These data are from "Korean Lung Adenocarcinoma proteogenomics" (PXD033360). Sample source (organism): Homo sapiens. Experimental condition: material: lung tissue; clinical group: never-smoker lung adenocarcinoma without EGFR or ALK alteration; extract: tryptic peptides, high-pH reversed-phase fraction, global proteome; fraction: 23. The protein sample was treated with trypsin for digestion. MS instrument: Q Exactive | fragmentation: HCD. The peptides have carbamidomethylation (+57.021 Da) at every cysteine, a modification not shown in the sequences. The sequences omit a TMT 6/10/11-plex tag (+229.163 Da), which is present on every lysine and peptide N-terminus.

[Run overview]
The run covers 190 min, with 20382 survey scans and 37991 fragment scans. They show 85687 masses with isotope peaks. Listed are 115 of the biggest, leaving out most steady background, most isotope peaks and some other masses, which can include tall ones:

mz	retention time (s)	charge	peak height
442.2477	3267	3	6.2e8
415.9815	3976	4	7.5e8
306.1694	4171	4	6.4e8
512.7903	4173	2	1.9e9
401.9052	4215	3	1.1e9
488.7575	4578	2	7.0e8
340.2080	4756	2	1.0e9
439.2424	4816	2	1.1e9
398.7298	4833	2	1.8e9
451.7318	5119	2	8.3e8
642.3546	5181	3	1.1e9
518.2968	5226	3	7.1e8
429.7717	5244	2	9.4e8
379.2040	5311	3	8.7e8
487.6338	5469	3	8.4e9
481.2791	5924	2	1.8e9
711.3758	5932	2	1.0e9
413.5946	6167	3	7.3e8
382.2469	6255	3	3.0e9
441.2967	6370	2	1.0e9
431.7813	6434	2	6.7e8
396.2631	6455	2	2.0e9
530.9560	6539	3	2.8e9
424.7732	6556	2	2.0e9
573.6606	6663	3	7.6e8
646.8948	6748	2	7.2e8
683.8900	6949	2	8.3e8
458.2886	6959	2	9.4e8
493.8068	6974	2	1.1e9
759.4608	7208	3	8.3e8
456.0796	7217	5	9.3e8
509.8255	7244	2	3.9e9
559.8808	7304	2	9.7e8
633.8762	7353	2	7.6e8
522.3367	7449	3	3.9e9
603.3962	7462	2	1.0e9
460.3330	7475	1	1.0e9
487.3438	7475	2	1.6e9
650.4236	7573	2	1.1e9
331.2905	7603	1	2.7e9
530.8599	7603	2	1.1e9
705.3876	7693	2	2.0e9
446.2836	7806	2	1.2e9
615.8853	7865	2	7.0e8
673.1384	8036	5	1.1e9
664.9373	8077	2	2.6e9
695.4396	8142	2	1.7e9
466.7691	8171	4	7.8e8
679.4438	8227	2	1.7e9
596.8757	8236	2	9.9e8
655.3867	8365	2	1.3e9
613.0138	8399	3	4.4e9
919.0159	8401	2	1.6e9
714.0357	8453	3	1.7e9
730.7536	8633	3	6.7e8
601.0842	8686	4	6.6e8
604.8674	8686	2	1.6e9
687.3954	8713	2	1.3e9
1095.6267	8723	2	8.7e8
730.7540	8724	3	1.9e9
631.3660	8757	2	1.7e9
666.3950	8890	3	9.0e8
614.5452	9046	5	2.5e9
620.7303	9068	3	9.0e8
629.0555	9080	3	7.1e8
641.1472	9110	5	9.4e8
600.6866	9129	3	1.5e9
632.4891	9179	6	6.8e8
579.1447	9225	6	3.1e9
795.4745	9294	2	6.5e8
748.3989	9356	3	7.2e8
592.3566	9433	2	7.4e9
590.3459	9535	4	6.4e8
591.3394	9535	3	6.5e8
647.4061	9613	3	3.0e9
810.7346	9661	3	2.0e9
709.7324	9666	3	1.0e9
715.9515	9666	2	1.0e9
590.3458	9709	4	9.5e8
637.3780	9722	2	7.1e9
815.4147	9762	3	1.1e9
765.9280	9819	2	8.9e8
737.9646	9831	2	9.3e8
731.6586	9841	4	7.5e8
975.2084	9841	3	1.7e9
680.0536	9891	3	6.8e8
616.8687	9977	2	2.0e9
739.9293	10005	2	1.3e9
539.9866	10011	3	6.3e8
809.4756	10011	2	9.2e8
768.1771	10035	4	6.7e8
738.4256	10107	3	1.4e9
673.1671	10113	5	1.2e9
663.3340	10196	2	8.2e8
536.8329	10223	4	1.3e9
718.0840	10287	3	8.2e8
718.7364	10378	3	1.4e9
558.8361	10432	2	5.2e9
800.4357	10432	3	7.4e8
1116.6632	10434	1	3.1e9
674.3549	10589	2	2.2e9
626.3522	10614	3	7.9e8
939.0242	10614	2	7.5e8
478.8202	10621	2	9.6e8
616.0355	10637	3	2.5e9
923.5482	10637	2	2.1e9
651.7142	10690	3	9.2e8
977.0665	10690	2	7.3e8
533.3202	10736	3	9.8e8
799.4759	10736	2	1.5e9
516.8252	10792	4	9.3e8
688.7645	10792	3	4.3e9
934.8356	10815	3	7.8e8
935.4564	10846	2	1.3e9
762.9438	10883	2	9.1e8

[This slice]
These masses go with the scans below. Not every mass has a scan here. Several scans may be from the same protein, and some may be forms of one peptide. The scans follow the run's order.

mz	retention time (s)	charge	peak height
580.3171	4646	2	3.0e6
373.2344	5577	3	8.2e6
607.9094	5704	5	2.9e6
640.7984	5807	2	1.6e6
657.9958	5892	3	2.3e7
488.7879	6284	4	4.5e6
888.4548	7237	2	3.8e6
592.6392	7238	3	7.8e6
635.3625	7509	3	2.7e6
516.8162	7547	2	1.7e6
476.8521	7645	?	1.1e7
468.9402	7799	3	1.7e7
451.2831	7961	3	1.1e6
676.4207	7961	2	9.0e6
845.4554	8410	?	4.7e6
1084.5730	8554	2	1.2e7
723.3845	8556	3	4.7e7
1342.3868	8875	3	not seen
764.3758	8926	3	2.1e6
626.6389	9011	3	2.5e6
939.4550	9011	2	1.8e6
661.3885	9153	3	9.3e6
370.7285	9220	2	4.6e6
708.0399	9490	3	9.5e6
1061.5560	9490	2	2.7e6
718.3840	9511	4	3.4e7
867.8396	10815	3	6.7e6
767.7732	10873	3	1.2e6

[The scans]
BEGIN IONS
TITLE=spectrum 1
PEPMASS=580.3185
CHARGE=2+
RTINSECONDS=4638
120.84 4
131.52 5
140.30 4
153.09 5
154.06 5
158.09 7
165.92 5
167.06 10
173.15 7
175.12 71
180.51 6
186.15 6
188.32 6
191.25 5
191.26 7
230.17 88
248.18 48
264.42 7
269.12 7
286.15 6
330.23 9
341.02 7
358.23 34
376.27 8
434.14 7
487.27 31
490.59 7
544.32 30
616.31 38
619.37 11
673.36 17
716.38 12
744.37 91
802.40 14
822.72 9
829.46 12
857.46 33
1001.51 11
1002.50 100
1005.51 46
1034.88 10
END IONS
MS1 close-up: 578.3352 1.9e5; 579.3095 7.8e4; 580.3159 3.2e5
Fragment ions:
175.12: y1 +R
544.32: y4 +QLQ
673.36: y5 +E
802.40: y6 +E
358.23: b1 +Q
487.27: b2 +E
616.31: b3 +E
744.37: b4 +Q
857.46: b5 +L
158.09: y1-NH3
286.15: y2-NH3
330.23: a1
716.38: a4
829.46: a5
230.17: whole tag
Ranking:
#1 QEEQLQR	good, 95%
Source protein: Galactosylgalactosylxylosylprotein 3-beta-glucuronosyltransferase 3 (B3GAT3, O94766)

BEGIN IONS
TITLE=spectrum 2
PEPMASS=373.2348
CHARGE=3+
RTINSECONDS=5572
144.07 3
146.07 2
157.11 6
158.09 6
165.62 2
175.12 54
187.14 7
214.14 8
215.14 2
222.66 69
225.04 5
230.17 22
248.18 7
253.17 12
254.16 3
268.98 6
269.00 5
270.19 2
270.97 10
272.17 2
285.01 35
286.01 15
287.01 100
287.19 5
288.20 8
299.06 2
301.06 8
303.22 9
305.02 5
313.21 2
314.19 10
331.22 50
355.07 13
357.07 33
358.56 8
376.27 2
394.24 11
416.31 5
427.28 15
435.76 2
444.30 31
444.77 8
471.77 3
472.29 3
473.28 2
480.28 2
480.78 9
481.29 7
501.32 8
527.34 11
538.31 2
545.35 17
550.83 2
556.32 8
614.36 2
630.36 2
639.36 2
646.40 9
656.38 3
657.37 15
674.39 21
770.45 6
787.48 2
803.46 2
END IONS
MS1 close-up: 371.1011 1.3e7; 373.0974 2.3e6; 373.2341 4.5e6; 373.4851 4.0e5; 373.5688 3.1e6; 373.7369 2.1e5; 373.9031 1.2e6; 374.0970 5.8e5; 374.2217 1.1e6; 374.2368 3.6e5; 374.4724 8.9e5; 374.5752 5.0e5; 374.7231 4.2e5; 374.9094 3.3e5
Fragment ions:
175.12: y1 +R
288.20: y2 +L
222.66: y3^2 +R
787.48: y6 +LTE
394.24: y6^2
331.22: b1 +T
444.30: b2 +L
545.35: b3 +T
674.39: b4 +E
472.29: b6^2 +RL
157.11: y1-H2O
158.09: y1-NH3
270.19: y2-H2O
427.28: y3-NH3
214.14: y3-NH3^2
556.32: y4-NH3
657.37: y5-NH3
770.45: y6-NH3
527.34: b3-H2O
656.38: b4-H2O
303.22: a1
416.31: a2
646.40: a4
187.14: LT-CO internal
215.14: LT internal
230.17: whole tag
Ranking:
#1 TLTERLR	firm, 99%
Source protein: Sterol regulatory element-binding protein cleavage-activating protein (SCAP, Q12770)

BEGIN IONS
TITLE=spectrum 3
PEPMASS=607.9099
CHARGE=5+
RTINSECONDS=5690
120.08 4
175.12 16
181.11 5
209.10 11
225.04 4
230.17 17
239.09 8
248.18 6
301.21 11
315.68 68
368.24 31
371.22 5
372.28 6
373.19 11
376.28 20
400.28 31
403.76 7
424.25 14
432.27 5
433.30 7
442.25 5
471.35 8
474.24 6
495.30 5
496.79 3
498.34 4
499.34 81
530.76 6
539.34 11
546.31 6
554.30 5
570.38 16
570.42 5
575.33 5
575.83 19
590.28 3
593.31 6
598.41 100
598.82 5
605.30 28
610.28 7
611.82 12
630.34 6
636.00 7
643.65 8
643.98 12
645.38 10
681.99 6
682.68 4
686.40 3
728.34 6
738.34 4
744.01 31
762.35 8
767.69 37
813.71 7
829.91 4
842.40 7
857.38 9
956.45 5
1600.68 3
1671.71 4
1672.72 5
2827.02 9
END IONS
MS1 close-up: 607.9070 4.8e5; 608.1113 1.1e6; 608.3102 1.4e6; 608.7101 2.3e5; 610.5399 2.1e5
Fragment ions:
175.12: y1 +R
630.34: y6
315.68: y6^2
373.19: y7^2 +N(deam)
530.76: y10^2 +SVE
605.30: y18^3
643.65: y19^3 +D
681.99: y20^3 +D
744.01: y22^3 +GE
767.69: y23^3 +A
301.21: b1 +A
400.28: b2 +V
499.34: b3 +V
598.41: b4 +V
368.24: b5^2 +H
403.76: b6^2 +A
432.27: b7^2 +G
496.79: b8^2 +E
554.30: b9^2 +D
611.82: b10^2 +D
371.22: y3-NH3
442.25: y4-NH3
728.34: y7-NH3
857.38: y8-NH3
956.45: y9-NH3
842.40: y17-NH3^2
372.28: a2
471.35: a3
570.42: a4
181.11: HA-CO internal
209.10: HA internal
230.17: whole tag
643.98: y19^3 13C
Ranking:
#1 AVVVHAGEDDLGRGGNQASVEN(deam)GNAGRR	firm, 99%
Source protein: Extracellular superoxide dismutase [Cu-Zn] (SOD3, P08294)

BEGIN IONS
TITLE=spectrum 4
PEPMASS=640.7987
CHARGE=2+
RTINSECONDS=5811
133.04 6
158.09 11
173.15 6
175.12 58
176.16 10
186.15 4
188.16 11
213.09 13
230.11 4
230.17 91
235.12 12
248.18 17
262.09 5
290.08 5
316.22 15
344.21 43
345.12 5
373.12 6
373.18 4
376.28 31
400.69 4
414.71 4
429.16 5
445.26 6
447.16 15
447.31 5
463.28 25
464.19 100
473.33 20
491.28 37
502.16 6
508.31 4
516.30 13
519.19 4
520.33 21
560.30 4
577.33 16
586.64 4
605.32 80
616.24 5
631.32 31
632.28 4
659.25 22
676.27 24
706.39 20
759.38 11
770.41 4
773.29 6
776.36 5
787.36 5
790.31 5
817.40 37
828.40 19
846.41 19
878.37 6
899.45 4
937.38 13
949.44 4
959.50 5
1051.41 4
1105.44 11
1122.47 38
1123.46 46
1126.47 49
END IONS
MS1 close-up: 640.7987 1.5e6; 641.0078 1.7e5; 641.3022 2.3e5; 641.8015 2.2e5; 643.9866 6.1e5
Fragment ions:
175.12: y1 +R
464.19: y3 +CE
676.27: y5 +PD
790.31: y6 +N
937.38: y7 +F
344.21: b1 +N
491.28: b2 +F
605.32: b3 +N
817.40: b5 +PD
158.09: y1-NH3
447.16: y3-NH3
659.25: y5-NH3
773.29: y6-NH3
316.22: a1
463.28: a2
577.33: a3
632.28: p-NH3^2
213.09: PD internal
262.09: CE-CO internal
290.08: CE internal
373.12: PDC internal
502.16: PDCE internal
133.04: immonium C(cam)
230.17: whole tag
Ranking:
#1 NFNPDCER	firm, 98%
Source protein: Tubulin--tyrosine ligase-like protein 12 (TTLL12, Q14166)

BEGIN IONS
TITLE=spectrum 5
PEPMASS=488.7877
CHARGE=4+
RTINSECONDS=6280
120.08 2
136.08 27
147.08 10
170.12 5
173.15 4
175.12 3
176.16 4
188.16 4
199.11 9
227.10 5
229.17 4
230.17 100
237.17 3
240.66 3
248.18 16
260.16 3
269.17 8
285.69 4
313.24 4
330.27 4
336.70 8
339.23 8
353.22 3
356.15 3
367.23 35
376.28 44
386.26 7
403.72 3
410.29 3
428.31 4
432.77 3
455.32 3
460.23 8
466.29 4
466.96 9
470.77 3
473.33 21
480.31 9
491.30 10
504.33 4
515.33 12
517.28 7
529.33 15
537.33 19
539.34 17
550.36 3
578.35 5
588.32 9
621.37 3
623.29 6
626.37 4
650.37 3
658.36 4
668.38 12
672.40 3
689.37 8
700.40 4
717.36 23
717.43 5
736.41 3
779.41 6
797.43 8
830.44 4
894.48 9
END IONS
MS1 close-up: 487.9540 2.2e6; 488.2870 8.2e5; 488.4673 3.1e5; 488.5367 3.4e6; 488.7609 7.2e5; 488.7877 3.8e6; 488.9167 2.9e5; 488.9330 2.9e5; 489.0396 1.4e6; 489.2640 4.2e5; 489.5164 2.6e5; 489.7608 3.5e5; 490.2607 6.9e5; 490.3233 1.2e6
Fragment ions:
376.28: y1 +K
539.34: y2 +Y
668.38: y3 +E
797.43: y4 +E
894.48: y5 +P
626.37: y6^2 +K
736.41: y8^2 +GY
367.23: b1 +H
480.31: b2 +L
240.66: b2^2
537.33: b3 +G
269.17: b3^2
700.40: b4 +Y
529.33: b5^2 +K
353.22: b5^3
650.37: y3-H2O
779.41: y4-H2O
339.23: a1
672.40: a4
356.15: PEE internal
578.35: GYK internal
136.08: immonium Y
230.17: whole tag
Ranking:
#1 HLGYKPEEYK selected as M+1	good, 90%

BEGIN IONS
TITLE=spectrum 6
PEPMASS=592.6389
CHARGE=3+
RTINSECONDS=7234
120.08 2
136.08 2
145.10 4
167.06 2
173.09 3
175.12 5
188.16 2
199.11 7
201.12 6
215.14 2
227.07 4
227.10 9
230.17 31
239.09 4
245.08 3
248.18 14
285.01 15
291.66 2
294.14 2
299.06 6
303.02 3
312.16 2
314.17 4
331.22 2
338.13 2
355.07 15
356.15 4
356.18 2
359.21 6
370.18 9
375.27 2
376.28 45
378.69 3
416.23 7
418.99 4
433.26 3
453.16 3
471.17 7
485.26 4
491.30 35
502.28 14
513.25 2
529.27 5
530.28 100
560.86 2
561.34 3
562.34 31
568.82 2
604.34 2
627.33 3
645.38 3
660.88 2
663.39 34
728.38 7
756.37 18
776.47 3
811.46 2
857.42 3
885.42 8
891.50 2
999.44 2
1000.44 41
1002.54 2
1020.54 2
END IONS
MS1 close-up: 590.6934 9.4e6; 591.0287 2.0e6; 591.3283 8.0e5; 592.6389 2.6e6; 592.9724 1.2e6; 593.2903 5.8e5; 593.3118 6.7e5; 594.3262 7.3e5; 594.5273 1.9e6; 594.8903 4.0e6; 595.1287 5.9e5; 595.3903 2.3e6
Fragment ions:
376.28: y1 +K
491.30: y2 +D
562.34: y3 +A
663.39: y4 +T
776.47: y5 +L
891.50: y6 +D
1020.54: y7 +E
359.21: b1 +E
416.23: b2 +G
530.28: b3 +N
627.33: b4 +P
756.37: b5 +E
885.42: b6 +E
1000.44: b7 +D
645.38: y4-H2O
1002.54: y7-H2O
513.25: b3-NH3
331.22: a1
502.28: a3
728.38: a5
857.42: a6
145.10: TA-CO internal
173.09: TA internal
199.11: PE-CO internal
215.14: LT internal
227.07: ED-H2O internal
227.10: PE internal
245.08: ED internal
338.13: PEE-H2O internal
356.15: PEE internal
471.17: PEED internal
230.17: whole tag
Ranking:
#1 EGNPEEDLTADK	firm, 99%
Source protein: Macrophage-capping protein (CAPG, P40121)

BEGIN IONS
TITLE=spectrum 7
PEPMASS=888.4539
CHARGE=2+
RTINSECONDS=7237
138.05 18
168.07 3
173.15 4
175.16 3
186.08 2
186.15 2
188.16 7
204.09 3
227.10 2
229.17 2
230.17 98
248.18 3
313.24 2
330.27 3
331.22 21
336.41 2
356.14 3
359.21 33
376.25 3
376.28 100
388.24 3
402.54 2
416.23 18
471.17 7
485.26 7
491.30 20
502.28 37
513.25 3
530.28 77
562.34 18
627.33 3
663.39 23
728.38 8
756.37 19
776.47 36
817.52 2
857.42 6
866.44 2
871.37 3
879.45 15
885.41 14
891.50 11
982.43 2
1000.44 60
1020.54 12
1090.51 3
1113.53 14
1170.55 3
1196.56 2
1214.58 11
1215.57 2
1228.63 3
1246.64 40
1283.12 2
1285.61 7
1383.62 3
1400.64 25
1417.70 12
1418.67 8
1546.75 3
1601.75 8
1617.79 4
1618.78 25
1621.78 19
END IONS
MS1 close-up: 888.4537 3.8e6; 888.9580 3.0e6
The same neutral mass as scan 6, at another charge and at about the same time. Shared peaks include that scan's b7, y1, y2, y3, y4, y5, y6 and y7.
Fragment ions:
376.28: y1 +K
491.30: y2 +D
562.34: y3 +A
663.39: y4 +T
776.47: y5 +L
891.50: y6 +D
1020.54: y7 +E
1246.64: y9 +PE
1417.70: y11 +GN
359.21: b1 +E
416.23: b2 +G
530.28: b3 +N
627.33: b4 +P
756.37: b5 +E
885.41: b6 +E
1000.44: b7 +D
1113.53: b8 +L
1285.61: b10 +TA
1400.64: b11 +D
1228.63: y9-H2O
513.25: b3-NH3
982.43: b7-H2O
1196.56: b9-H2O
1383.62: b11-NH3
331.22: a1
388.24: a2
502.28: a3
728.38: a5
857.42: a6
879.45: p-H2O^2
227.10: PE internal
356.14: PEE internal
471.17: PEED internal
230.17: whole tag
Ranking:
#1 EGNPEEDLTADK	firm, 99%
Source protein: Macrophage-capping protein (CAPG, P40121)

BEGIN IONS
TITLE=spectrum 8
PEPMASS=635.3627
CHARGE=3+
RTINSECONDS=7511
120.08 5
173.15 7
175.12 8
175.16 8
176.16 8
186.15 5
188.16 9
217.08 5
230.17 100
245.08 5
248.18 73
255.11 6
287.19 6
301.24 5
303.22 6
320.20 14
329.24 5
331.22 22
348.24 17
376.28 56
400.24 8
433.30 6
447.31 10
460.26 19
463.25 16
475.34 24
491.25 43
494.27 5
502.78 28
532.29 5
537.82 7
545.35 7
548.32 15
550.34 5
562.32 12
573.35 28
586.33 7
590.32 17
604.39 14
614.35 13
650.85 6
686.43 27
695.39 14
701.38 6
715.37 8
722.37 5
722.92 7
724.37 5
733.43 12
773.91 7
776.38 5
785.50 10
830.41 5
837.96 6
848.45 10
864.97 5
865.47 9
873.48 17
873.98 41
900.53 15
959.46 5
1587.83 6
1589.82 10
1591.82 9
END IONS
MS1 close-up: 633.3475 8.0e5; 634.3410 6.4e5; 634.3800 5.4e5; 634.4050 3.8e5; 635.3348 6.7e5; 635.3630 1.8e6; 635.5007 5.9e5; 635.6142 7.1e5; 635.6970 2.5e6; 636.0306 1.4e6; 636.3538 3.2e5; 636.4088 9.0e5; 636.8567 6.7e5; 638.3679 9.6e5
Fragment ions:
376.28: y1 +K
475.34: y2 +V
604.39: y3 +E
733.43: y4 +E
848.45: y5 +D
502.78: y6^2 +R
722.92: y10^2
331.22: b1 +T
460.26: b2 +E
573.35: b3 +L
686.43: b4 +L
785.50: b5 +V
900.53: b6 +D
586.33: b8^2 +RD
650.85: b9^2 +E
715.37: b10^2 +E
494.27: y6-NH3^2
303.22: a1
545.35: a3
230.17: whole tag
Ranking:
#1 TELLVDRDEEVK	firm, 99%
Source protein: Ethanolamine kinase 1 (ETNK1, Q9HBU6)

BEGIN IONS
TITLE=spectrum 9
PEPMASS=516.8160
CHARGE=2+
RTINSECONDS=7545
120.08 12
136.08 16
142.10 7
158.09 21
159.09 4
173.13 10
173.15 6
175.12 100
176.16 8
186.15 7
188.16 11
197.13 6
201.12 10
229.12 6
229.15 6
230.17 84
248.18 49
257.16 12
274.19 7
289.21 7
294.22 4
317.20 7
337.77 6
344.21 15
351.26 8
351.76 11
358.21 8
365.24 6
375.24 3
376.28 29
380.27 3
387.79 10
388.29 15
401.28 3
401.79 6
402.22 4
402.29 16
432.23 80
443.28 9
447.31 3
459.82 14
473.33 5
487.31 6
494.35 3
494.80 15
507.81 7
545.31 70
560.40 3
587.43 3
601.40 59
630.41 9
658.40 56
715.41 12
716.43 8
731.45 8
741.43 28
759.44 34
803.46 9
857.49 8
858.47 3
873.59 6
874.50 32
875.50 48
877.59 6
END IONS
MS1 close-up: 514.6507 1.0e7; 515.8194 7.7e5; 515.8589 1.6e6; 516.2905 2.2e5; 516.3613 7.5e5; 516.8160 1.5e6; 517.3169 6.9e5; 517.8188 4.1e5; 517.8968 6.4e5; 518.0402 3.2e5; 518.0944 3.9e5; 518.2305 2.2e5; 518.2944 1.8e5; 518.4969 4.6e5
Fragment ions:
175.12: y1 +R
274.19: y2 +V
375.24: y3 +T
601.40: y5 +LL
716.43: y6 +D
317.20: b1 +S
432.23: b2 +D
545.31: b3 +L
658.40: b4 +L
759.44: b5 +T
158.09: y1-NH3
257.16: y2-NH3
358.21: y3-NH3
741.43: b5-H2O
289.21: a1
630.41: a4
731.45: a5
507.81: p-H2O^2
173.13: TV-CO internal
201.12: TV internal
229.12: DL internal
230.17: whole tag
Ranking:
#1 SDLLTVR	speculative, 35%

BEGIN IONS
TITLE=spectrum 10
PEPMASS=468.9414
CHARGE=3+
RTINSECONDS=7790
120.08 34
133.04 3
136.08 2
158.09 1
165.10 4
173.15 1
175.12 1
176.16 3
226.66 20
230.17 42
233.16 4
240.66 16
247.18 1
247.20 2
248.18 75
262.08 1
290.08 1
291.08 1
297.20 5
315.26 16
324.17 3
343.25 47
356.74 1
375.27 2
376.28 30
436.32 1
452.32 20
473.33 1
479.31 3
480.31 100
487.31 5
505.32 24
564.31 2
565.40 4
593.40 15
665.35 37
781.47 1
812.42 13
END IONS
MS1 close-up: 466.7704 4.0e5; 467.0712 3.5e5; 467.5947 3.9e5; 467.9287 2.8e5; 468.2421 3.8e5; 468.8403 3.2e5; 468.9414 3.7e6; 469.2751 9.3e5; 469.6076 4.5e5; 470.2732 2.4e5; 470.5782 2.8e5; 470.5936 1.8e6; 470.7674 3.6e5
Fragment ions:
376.28: y1 +K
505.32: y2 +E
665.35: y3 +C
812.42: y4 +F
343.25: b1 +L
480.31: b2 +H
240.66: b2^2
593.40: b3 +L
297.20: b3^2
487.31: y2-H2O
324.17: y3-H2O^2
315.26: a1
452.32: a2
565.40: a3
262.08: CE-CO internal
290.08: CE internal
120.08: immonium F
133.04: immonium C(cam)
230.17: whole tag
Ranking:
#1 LHLFCEK	firm, 99%
Source protein: E3 ubiquitin-protein ligase TRIM21 (TRIM21, P19474)

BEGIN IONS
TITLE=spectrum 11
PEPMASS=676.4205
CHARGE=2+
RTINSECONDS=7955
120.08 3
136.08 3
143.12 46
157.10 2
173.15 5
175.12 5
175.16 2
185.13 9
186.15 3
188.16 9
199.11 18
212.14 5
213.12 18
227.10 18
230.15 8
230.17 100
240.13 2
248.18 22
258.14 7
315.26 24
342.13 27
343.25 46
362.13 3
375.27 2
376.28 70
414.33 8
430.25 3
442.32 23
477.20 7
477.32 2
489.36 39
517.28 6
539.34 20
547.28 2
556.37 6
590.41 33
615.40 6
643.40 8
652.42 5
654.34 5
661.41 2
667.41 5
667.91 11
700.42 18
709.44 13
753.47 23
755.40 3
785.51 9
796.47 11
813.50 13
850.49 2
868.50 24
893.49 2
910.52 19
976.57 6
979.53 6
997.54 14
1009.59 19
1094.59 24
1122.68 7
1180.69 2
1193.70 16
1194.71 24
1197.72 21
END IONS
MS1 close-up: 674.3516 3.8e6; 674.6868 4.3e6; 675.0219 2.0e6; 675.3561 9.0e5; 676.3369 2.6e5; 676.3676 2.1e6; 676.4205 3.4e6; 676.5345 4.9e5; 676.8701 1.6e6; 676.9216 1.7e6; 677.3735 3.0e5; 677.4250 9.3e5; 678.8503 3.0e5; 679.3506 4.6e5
Fragment ions:
376.28: y1 +K
539.34: y2 +Y
652.42: y3 +I
709.44: y4 +G
796.47: y5 +S
910.52: y6 +N
1009.59: y7 +V
343.25: b1 +L
442.32: b2 +V
556.37: b3 +N
643.40: b4 +S
700.42: b5 +G
813.50: b6 +I
976.57: b7 +Y
893.49: y6-NH3
315.26: a1
414.33: a2
615.40: a4
785.51: a6
667.41: p-H2O^2
667.91: p-NH3^2
240.13: SGI-H2O internal
258.14: SGI internal
136.08: immonium Y
230.17: whole tag
Ranking:
#1 LVNSGIYK	firm, 99%
Source protein: Anoctamin-6 (ANO6, Q4KMQ2)

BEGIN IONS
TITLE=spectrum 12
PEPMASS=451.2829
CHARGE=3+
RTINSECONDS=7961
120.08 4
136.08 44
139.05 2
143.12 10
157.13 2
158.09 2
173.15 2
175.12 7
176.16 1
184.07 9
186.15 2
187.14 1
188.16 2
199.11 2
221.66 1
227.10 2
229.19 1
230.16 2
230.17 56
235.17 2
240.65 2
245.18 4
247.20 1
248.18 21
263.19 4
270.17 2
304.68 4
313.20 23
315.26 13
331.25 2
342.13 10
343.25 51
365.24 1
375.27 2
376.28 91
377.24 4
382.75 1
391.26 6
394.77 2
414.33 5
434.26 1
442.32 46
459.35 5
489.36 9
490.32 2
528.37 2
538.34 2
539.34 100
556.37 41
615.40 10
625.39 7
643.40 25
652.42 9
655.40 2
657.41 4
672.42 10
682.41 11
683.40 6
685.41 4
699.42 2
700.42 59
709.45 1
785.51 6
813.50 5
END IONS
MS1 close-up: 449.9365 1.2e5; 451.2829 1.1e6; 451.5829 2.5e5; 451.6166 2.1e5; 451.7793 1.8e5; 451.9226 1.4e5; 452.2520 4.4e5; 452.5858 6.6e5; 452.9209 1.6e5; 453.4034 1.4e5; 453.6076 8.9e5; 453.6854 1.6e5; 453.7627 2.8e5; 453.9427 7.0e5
Same neutral mass as scan 11, in a different charge state and at about the same time. Shared peaks include scan 11's b3, b4, b5, b6, y1, y2, y3 and y4.
Fragment ions:
376.28: y1 +K
539.34: y2 +Y
270.17: y2^2
652.42: y3 +I
709.45: y4 +G
343.25: b1 +L
442.32: b2 +V
556.37: b3 +N
643.40: b4 +S
700.42: b5 +G
813.50: b6 +I
625.39: b4-H2O
682.41: b5-H2O
683.40: b5-NH3
315.26: a1
414.33: a2
528.37: a3
615.40: a4
672.42: a5
785.51: a6
136.08: immonium Y
230.17: whole tag
Ranking:
#1 LVNSGIYK	firm, 99%
Source protein: Anoctamin-6 (ANO6, Q4KMQ2)

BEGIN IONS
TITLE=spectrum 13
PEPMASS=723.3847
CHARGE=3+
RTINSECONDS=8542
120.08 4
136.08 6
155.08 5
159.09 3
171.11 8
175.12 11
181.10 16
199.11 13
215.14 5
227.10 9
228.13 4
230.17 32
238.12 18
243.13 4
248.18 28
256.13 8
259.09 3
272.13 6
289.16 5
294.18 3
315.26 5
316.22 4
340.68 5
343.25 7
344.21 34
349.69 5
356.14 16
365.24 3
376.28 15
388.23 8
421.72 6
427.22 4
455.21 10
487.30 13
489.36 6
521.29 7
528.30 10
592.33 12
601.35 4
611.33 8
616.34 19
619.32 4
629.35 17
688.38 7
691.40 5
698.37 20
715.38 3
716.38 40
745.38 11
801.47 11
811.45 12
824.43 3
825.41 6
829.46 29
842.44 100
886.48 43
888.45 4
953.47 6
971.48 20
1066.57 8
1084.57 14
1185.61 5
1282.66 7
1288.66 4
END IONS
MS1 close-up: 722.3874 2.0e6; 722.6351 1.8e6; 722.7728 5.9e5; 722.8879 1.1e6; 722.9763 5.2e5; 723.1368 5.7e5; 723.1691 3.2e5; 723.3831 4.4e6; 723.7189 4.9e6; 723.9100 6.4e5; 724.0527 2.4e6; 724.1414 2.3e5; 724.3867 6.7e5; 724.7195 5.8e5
Fragment ions:
175.12: y1 +R
289.16: y2 +N
388.23: y3 +V
487.30: y4 +V
616.34: y5 +E
745.38: y6 +E
842.44: y7 +P
421.72: y7^2
971.48: y8 +E
1185.61: y10 +TL
1282.66: y11 +P
344.21: b1 +N
528.30: b3 +PS
629.35: b4 +T
716.38: b5 +S
829.46: b6 +L
886.48: b7 +G
272.13: y2-NH3
824.43: y7-H2O
825.41: y7-NH3
953.47: y8-H2O
611.33: b4-H2O
698.37: b5-H2O
811.45: b6-H2O
1066.57: b9-H2O
316.22: a1
601.35: a4
688.38: a5
801.47: a6
1084.57: p^2
155.08: GP internal
171.11: LG internal
181.10: PT-H2O internal
199.11: PT internal
215.14: TL internal
227.10: EP internal
238.12: GPT-H2O internal
243.13: LE internal
256.13: GPT internal
259.09: EE internal
356.14: EPE internal
455.21: PEEV internal
230.17: whole tag
Ranking:
#1 NPSTSLGPTLEPEEVVNR	firm, 99%
Source protein: Estradiol 17-beta-dehydrogenase 11 (HSD17B11, Q8NBQ5)

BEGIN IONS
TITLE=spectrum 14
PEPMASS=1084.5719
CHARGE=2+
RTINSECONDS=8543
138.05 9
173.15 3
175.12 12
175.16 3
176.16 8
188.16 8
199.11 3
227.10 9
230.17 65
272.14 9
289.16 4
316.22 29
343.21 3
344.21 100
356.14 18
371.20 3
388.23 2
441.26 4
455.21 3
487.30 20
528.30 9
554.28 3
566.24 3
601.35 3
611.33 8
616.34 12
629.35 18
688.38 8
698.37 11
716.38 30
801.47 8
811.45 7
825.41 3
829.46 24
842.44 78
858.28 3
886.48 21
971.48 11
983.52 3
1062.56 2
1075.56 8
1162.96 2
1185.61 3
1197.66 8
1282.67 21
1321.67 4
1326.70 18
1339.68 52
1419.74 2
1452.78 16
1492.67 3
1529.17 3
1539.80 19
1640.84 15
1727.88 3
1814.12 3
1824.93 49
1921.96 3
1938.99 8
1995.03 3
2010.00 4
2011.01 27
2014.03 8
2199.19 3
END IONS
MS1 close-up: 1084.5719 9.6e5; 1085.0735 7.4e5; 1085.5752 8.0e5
The same neutral mass as scan 13, at another charge and at about the same time. The peaks in common include that scan's y2, y3, y4, y5, y7, y8, y10 and y11.
Fragment ions:
175.12: y1 +R
289.16: y2 +N
388.23: y3 +V
487.30: y4 +V
616.34: y5 +E
842.44: y7 +PE
971.48: y8 +E
1185.61: y10 +TL
1282.67: y11 +P
1339.68: y12 +G
1452.78: y13 +L
1539.80: y14 +S
1640.84: y15 +T
1727.88: y16 +S
1824.93: y17 +P
344.21: b1 +N
441.26: b2 +P
528.30: b3 +S
629.35: b4 +T
716.38: b5 +S
829.46: b6 +L
886.48: b7 +G
1197.66: b10 +PTL
1326.70: b11 +E
272.14: y2-NH3
371.20: y3-NH3
825.41: y7-NH3
1321.67: y12-H2O
611.33: b4-H2O
698.37: b5-H2O
811.45: b6-H2O
316.22: a1
601.35: a4
688.38: a5
801.47: a6
1075.56: p-H2O^2
199.11: PT internal
227.10: EP internal
356.14: EPE internal
455.21: PEEV internal
554.28: PEEVV internal
230.17: whole tag
Ranking:
#1 NPSTSLGPTLEPEEVVNR	firm, 99%
Source protein: Estradiol 17-beta-dehydrogenase 11 (HSD17B11, Q8NBQ5)

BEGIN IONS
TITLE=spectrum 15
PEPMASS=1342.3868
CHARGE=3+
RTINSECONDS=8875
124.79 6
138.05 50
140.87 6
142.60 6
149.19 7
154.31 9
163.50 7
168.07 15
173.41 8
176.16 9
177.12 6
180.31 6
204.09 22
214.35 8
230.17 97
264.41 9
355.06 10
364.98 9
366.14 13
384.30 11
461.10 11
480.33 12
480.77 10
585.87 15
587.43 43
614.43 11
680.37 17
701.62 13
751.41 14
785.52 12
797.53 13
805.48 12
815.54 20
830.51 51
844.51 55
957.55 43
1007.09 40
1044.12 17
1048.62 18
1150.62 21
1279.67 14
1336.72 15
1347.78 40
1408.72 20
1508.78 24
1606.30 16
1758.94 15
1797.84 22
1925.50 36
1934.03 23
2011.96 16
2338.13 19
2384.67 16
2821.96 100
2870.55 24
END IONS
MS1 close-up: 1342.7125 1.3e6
Fragment ions:
680.37: y6
751.41: y7 +A
1150.62: y11
1279.67: y12 +E
1508.78: y15 +TGA
1797.84: y17 +EC
2011.96: y19 +TI
587.43: b1 +K
815.54: b3 +VE
585.87: b7^2
844.51: b9^2 +CK
957.55: b11^2 +PE
1007.09: b12^2 +V
1925.50: b30^2
797.53: b3-H2O
1048.62: b13-H2O^2
230.17: whole tag
Ranking:
#1 KVEGQLGCKPEVTIECTGAEASIQAGIYATR selected as M+1	good, 90%
Source protein: Sorbitol dehydrogenase (SORD, Q00796)

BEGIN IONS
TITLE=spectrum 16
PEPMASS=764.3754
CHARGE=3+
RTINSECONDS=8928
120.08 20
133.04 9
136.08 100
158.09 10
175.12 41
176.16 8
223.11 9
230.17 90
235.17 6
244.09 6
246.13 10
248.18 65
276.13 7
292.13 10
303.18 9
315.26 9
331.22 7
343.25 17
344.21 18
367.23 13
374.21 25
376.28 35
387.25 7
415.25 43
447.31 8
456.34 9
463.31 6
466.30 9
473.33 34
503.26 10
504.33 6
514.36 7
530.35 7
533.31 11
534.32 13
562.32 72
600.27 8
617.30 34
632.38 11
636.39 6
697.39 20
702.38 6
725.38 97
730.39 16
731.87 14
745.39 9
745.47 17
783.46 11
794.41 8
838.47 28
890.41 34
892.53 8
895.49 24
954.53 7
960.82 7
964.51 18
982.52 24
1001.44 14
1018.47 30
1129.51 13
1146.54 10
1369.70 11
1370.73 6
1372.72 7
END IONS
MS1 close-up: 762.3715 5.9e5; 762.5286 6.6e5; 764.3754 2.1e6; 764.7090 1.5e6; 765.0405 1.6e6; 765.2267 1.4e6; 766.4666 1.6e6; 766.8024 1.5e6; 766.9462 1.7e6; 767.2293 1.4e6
Fragment ions:
175.12: y1 +R
303.18: y2 +Q
374.21: y3 +A
503.26: y4 +E
617.30: y5 +N
730.39: y6 +I
890.41: y7 +C
1018.47: y8 +Q
1146.54: y9 +Q
344.21: b1 +N
415.25: b2 +A
562.32: b3 +F
725.38: b4 +Y
838.47: b5 +I
895.49: b6 +G
982.52: b7 +S
158.09: y1-NH3
600.27: y5-NH3
1001.44: y8-NH3
1129.51: y9-NH3
964.51: b7-H2O
387.25: a2
534.32: a3
697.39: a4
954.53: a7
244.09: NE internal
292.13: YQ internal
120.08: immonium F
133.04: immonium C(cam)
136.08: immonium Y
230.17: whole tag
Ranking:
#1 NAFYIGSYQQCINEAQR	firm, 99%
Source protein: Coatomer subunit epsilon (COPE, O14579)

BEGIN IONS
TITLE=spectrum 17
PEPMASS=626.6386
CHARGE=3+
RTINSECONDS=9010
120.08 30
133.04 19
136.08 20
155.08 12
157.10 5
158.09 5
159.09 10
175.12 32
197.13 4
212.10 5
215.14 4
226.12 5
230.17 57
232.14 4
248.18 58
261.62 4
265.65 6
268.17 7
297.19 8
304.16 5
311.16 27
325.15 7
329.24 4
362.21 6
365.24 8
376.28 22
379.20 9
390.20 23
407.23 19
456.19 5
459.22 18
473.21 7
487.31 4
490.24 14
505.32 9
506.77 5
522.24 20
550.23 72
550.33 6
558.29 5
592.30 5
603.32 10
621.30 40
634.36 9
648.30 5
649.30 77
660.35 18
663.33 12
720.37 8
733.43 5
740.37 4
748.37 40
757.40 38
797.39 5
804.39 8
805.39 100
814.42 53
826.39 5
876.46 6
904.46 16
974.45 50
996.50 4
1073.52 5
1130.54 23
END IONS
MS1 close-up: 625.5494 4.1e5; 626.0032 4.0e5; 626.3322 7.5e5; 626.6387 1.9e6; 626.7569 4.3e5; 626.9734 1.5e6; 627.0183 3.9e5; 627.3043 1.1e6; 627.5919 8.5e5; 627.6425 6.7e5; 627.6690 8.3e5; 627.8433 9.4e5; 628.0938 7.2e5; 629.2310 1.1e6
Fragment ions:
175.12: y1 +R
304.16: y2 +E
490.24: y3 +W
603.32: y4 +L
660.35: y5 +G
757.40: y6 +P
379.20: y6^2
814.42: y7 +G
974.45: y8 +C
1073.52: y9 +V
1130.54: y10 +G
390.20: b1 +C
550.23: b2 +C
649.30: b3 +V
748.37: b4 +V
805.39: b5 +G
904.46: b6 +V
158.09: y1-NH3
473.21: y3-NH3
740.37: y6-NH3
797.39: y7-NH3
362.21: a1
522.24: a2
621.30: a3
720.37: a4
876.46: a6
155.08: GP internal
157.10: VG internal
212.10: GPG internal
268.17: PGL internal
133.04: immonium C(cam)
159.09: immonium W
230.17: whole tag
Ranking:
#1 CCVVGVCGPGLWER	firm, 99%
Source protein: Extracellular superoxide dismutase [Cu-Zn] (SOD3, P08294)

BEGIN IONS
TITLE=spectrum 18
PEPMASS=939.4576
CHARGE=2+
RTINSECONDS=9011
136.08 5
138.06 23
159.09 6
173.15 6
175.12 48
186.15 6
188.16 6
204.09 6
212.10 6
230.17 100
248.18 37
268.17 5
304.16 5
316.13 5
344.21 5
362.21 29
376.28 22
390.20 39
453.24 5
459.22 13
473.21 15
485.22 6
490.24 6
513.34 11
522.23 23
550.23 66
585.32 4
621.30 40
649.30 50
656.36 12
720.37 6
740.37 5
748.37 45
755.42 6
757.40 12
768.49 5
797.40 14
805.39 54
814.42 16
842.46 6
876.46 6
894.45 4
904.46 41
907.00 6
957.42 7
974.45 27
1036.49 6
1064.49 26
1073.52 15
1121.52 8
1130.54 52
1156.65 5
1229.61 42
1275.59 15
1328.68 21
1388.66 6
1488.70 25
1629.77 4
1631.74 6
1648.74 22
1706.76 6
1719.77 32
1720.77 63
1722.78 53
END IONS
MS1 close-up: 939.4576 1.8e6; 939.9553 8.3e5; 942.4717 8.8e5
Same neutral mass as scan 17, in a different charge state and at about the same time. Recurring here: that scan's y1, y2, y3, y6, y7, y8, y9 and y10.
Fragment ions:
175.12: y1 +R
304.16: y2 +E
490.24: y3 +W
757.40: y6 +PGL
814.42: y7 +G
974.45: y8 +C
1073.52: y9 +V
1130.54: y10 +G
1229.61: y11 +V
1328.68: y12 +V
1488.70: y13 +C
390.20: b1 +C
550.23: b2 +C
649.30: b3 +V
748.37: b4 +V
805.39: b5 +G
904.46: b6 +V
1064.49: b7 +C
1121.52: b8 +G
1275.59: b10 +PG
1388.66: b11 +L
473.21: y3-NH3
585.32: y4-H2O
740.37: y6-NH3
797.40: y7-NH3
957.42: y8-NH3
362.21: a1
522.23: a2
621.30: a3
720.37: a4
876.46: a6
1036.49: a7
212.10: GPG internal
268.17: PGL internal
316.13: WE internal
159.09: immonium W
230.17: whole tag
Ranking:
#1 CCVVGVCGPGLWER	firm, 99%
Source protein: Extracellular superoxide dismutase [Cu-Zn] (SOD3, P08294)

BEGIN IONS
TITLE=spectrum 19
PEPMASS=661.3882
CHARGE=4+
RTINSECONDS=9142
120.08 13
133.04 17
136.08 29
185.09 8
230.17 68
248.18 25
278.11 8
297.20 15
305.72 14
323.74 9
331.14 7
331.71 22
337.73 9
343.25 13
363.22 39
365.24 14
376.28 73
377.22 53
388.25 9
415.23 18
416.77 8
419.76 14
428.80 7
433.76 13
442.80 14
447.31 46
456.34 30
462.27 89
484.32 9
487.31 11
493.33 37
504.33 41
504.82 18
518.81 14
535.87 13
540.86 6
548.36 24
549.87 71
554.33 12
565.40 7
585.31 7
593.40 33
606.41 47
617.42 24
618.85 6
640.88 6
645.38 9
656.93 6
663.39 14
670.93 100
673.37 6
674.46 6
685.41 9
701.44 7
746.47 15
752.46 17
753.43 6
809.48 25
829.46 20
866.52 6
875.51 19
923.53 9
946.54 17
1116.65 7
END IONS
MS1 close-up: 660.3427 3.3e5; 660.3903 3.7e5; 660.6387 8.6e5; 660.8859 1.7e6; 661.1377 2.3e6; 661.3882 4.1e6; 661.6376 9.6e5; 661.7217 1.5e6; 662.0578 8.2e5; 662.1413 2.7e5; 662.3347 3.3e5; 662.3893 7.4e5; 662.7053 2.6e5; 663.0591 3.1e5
Fragment ions:
376.28: y1 +K
447.31: y2 +A
548.36: y3 +T
663.39: y4 +D
674.46: b2 +SK
337.73: b2^2
442.80: b4^2 +PL
493.33: b5^2 +T
549.87: b6^2 +L
606.41: b7^2 +L
670.93: b8^2 +E
752.46: b9^2 +Y
809.48: b10^2 +N
645.38: y4-H2O
484.32: b5-H2O^2
540.86: b6-H2O^2
136.08: immonium Y
230.17: whole tag
Ranking:
#1 SKPLTLLEYNLTM(ox)DTAK selected as M+1	good, 90%
Source protein: WD repeat-containing protein 7 (WDR7, Q9Y4E6)

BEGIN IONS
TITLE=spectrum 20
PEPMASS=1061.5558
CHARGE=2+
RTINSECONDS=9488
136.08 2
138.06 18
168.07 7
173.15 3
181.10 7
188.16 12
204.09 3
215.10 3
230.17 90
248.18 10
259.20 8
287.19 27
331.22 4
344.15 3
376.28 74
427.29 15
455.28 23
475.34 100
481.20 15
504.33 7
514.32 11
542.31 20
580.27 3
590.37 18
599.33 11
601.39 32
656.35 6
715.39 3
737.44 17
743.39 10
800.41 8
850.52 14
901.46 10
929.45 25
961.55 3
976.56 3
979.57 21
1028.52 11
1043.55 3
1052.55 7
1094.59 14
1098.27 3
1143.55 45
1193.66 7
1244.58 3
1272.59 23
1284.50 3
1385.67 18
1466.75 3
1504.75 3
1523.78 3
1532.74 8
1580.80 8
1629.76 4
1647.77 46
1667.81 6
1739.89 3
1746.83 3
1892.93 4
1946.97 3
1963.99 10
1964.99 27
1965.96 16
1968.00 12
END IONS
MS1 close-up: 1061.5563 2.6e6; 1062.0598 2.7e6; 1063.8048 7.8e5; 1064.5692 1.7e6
Fragment ions:
376.28: y1 +K
475.34: y2 +V
590.37: y3 +D
737.44: y4 +F
850.52: y5 +L
979.57: y6 +E
1094.59: y7 +D
1193.66: y8 +V
1466.75: y11 +SGE
1523.78: y12 +G
1580.80: y13 +G
287.19: b1 +G
455.28: b3 +PA
542.31: b4 +S
599.33: b5 +G
656.35: b6 +G
743.39: b7 +S
800.41: b8 +G
929.45: b9 +E
1028.52: b10 +V
1143.55: b11 +D
1272.59: b12 +E
1385.67: b13 +L
1532.74: b14 +F
1647.77: b15 +D
1746.83: b16 +V
961.55: y6-H2O
1629.76: b15-H2O
259.20: a1
427.29: a3
514.32: a4
715.39: a7
901.46: a9
1504.75: a14
1052.55: p-H2O^2
215.10: VD internal
344.15: EVD internal
230.17: whole tag
Ranking:
#1 GPASGGSGEVDELFDVK	firm, 99%
Source protein: Coatomer subunit epsilon (COPE, O14579)

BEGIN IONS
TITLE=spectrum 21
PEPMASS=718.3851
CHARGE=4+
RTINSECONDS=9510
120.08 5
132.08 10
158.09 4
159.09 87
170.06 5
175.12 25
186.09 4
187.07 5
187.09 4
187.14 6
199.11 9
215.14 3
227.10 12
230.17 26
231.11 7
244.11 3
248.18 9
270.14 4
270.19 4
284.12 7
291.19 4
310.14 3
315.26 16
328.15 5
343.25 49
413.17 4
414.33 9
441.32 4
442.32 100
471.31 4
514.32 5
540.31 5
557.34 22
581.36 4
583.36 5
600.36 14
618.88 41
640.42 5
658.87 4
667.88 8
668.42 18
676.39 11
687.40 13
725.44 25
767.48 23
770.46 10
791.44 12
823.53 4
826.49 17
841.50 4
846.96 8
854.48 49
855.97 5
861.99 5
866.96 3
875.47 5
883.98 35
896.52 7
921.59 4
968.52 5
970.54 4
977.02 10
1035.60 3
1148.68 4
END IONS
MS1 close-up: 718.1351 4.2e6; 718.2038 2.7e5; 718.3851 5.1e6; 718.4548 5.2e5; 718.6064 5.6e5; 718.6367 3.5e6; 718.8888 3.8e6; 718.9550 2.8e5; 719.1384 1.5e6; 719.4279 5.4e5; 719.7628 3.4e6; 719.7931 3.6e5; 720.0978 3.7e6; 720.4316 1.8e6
Fragment ions:
175.12: y1 +R
557.34: y5
767.48: y7 +PL
896.52: y8 +E
583.36: y10^2 +LR
618.88: y11^2 +A
676.39: y12^2 +D
343.25: b1 +I
442.32: b2 +V
668.42: b4 +PE
725.44: b5 +G
854.48: b6 +E
158.09: y1-NH3
270.19: y2-H2O
540.31: y5-NH3
1035.60: y9-NH3
1148.68: y10-NH3
667.88: y12-NH3^2
315.26: a1
414.33: a2
640.42: a4
826.49: a6
186.09: GQ internal
187.07: EG internal
187.14: TL-CO internal
199.11: PE-CO internal
215.14: TL internal
227.10: PE internal
244.11: WG internal
270.14: PAT internal
284.12: PEG internal
413.17: PEGE internal
120.08: immonium F
159.09: immonium W
230.17: whole tag
Ranking:
#1 IVPEGEWGQFM(ox)DALREPLPATLR	firm, 99%
Source protein: RNA cytosine C(5)-methyltransferase NSUN2 (NSUN2, Q08J23)

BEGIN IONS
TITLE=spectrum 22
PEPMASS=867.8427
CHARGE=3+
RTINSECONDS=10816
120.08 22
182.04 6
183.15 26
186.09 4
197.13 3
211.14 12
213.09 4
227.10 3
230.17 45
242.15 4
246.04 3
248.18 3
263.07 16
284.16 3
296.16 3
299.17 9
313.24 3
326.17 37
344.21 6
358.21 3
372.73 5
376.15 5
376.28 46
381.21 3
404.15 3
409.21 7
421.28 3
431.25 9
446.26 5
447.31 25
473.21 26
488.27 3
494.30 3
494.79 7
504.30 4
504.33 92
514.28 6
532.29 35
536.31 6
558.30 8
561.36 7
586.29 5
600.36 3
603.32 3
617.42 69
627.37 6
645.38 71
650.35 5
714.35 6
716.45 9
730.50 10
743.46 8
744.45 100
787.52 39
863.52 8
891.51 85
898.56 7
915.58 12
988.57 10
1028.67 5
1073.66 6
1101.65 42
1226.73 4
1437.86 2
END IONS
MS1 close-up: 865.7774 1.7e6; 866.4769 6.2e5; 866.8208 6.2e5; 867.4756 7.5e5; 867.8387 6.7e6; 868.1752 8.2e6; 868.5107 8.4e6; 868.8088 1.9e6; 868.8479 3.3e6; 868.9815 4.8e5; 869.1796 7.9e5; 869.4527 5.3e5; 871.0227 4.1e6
Fragment ions:
376.28: y1 +K
447.31: y2 +A
504.33: y3 +G
617.42: y4 +I
730.50: y5 +I
787.52: y6 +G
915.58: y7 +Q
1028.67: y8 +L
344.21: b1 +N
431.25: b2 +S
532.29: b3 +T
645.38: b4 +I
744.45: b5 +V
891.51: b6 +F
988.57: b7 +P
1101.65: b8 +L
898.56: y7-NH3
1226.73: y10-CH4SO
514.28: b3-H2O
627.37: b4-H2O
504.30: a3
716.45: a5
863.52: a6
1073.66: a8
183.15: PL-CO internal
186.09: QG internal
211.14: PL internal
242.15: LQ internal
263.07: DM(ox) internal
299.17: LQG internal
326.17: PID internal
358.21: FPL internal
376.15: IDM(ox) internal
421.28: PLPI internal
473.21: PIDM(ox) internal
536.31: PLPID internal
586.29: PIDM(ox)L internal
714.35: PIDM(ox)LQ internal
120.08: immonium F
230.17: whole tag
Ranking:
#1 NSTIVFPLPIDM(ox)LQGIIGAK	firm, 99%
Source protein: Stomatin (STOM, P27105)

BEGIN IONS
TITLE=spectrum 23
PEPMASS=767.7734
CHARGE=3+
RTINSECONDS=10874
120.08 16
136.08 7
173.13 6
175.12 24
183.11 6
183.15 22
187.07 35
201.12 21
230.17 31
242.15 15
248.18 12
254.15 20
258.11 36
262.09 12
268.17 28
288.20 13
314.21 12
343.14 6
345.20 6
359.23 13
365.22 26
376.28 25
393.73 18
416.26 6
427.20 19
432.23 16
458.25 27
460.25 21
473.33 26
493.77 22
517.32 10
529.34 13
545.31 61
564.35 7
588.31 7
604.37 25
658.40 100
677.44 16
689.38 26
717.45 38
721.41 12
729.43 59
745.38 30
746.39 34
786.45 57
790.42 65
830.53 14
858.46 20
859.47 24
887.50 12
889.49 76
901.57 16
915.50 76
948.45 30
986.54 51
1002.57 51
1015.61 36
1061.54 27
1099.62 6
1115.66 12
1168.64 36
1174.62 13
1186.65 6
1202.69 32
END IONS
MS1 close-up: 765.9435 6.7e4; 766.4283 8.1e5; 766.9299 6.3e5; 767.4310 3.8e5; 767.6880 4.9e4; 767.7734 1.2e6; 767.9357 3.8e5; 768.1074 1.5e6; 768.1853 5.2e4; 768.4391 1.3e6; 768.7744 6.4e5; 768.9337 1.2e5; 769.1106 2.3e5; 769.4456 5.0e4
Fragment ions:
175.12: y1 +R
288.20: y2 +L
416.26: y3 +Q
529.34: y4 +L
689.38: y5 +C
790.42: y6 +T
889.49: y7 +V
1002.57: y8 +L
1115.66: y9 +L
1202.69: y10 +S
345.20: b1 +D
432.23: b2 +S
545.31: b3 +L
658.40: b4 +I
729.43: b5 +A
786.45: b6 +G
915.50: b7 +E
986.54: b8 +A
1099.62: b9 +L
1186.65: b10 +S
1168.64: b10-H2O
517.32: a3
887.50: a7
173.13: SL-CO internal
183.11: SL-H2O internal
187.07: GE internal
201.12: SL internal
242.15: LQ internal
258.11: AGE internal
262.09: TC internal
314.21: SLI internal
230.17: whole tag
Ranking:
#1 DSLIAGEALSLLVTCLQLR	firm, 99%
Source protein: Ubiquitin carboxyl-terminal hydrolase 24 (USP24, Q9UPU5)

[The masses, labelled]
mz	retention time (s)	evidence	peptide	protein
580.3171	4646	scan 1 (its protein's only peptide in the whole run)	QEEQLQR	B3GAT3 (rests on one peptide)
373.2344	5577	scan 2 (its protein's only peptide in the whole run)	TLTERLR	SCAP (rests on one peptide)
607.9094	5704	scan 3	AVVVHAGEDDLGRGGNQASVEN(deam)GNAGRR	SOD3
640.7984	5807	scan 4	NFNPDCER	TTLL12
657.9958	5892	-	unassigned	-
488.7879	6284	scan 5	HLGYKPEEYK selected as M+1	-
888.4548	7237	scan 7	EGNPEEDLTADK	CAPG
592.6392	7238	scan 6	EGNPEEDLTADK	CAPG
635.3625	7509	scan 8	TELLVDRDEEVK	ETNK1
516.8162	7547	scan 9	SDLLTVR (only a guess)	-
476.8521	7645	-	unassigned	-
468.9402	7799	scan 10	LHLFCEK	TRIM21
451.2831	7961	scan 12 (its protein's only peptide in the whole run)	LVNSGIYK	ANO6 (rests on one peptide)
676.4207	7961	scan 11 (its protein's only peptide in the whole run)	LVNSGIYK	ANO6 (rests on one peptide)
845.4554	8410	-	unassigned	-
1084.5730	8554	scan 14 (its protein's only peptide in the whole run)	NPSTSLGPTLEPEEVVNR	HSD17B11 (rests on one peptide)
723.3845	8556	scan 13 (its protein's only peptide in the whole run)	NPSTSLGPTLEPEEVVNR	HSD17B11 (rests on one peptide)
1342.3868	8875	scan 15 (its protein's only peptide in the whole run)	KVEGQLGCKPEVTIECTGAEASIQAGIYATR selected as M+1	SORD (rests on one peptide)
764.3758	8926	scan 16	NAFYIGSYQQCINEAQR	COPE
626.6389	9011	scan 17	CCVVGVCGPGLWER	SOD3
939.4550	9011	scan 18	CCVVGVCGPGLWER	SOD3
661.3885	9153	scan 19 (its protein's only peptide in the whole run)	SKPLTLLEYNLTM(ox)DTAK selected as M+1	WDR7 (rests on one peptide)
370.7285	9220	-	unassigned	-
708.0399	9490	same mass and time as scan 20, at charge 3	GPASGGSGEVDELFDVK	COPE
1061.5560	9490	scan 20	GPASGGSGEVDELFDVK	COPE
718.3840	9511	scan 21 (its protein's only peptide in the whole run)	IVPEGEWGQFM(ox)DALREPLPATLR	NSUN2 (rests on one peptide)
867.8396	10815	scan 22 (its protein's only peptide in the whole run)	NSTIVFPLPIDM(ox)LQGIIGAK	STOM (rests on one peptide)
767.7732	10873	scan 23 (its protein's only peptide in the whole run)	DSLIAGEALSLLVTCLQLR	USP24 (rests on one peptide)

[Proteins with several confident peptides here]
- Scans 3, 17 and 18: 2 peptides of Extracellular superoxide dismutase [Cu-Zn] (SOD3, P08294). These scans cover residues 177-204 and 207-220 of its 240 residues.
- Scans 16 and 20: 2 peptides of Coatomer subunit epsilon (COPE, O14579). These scans cover residues 7-40 of its 308 residues.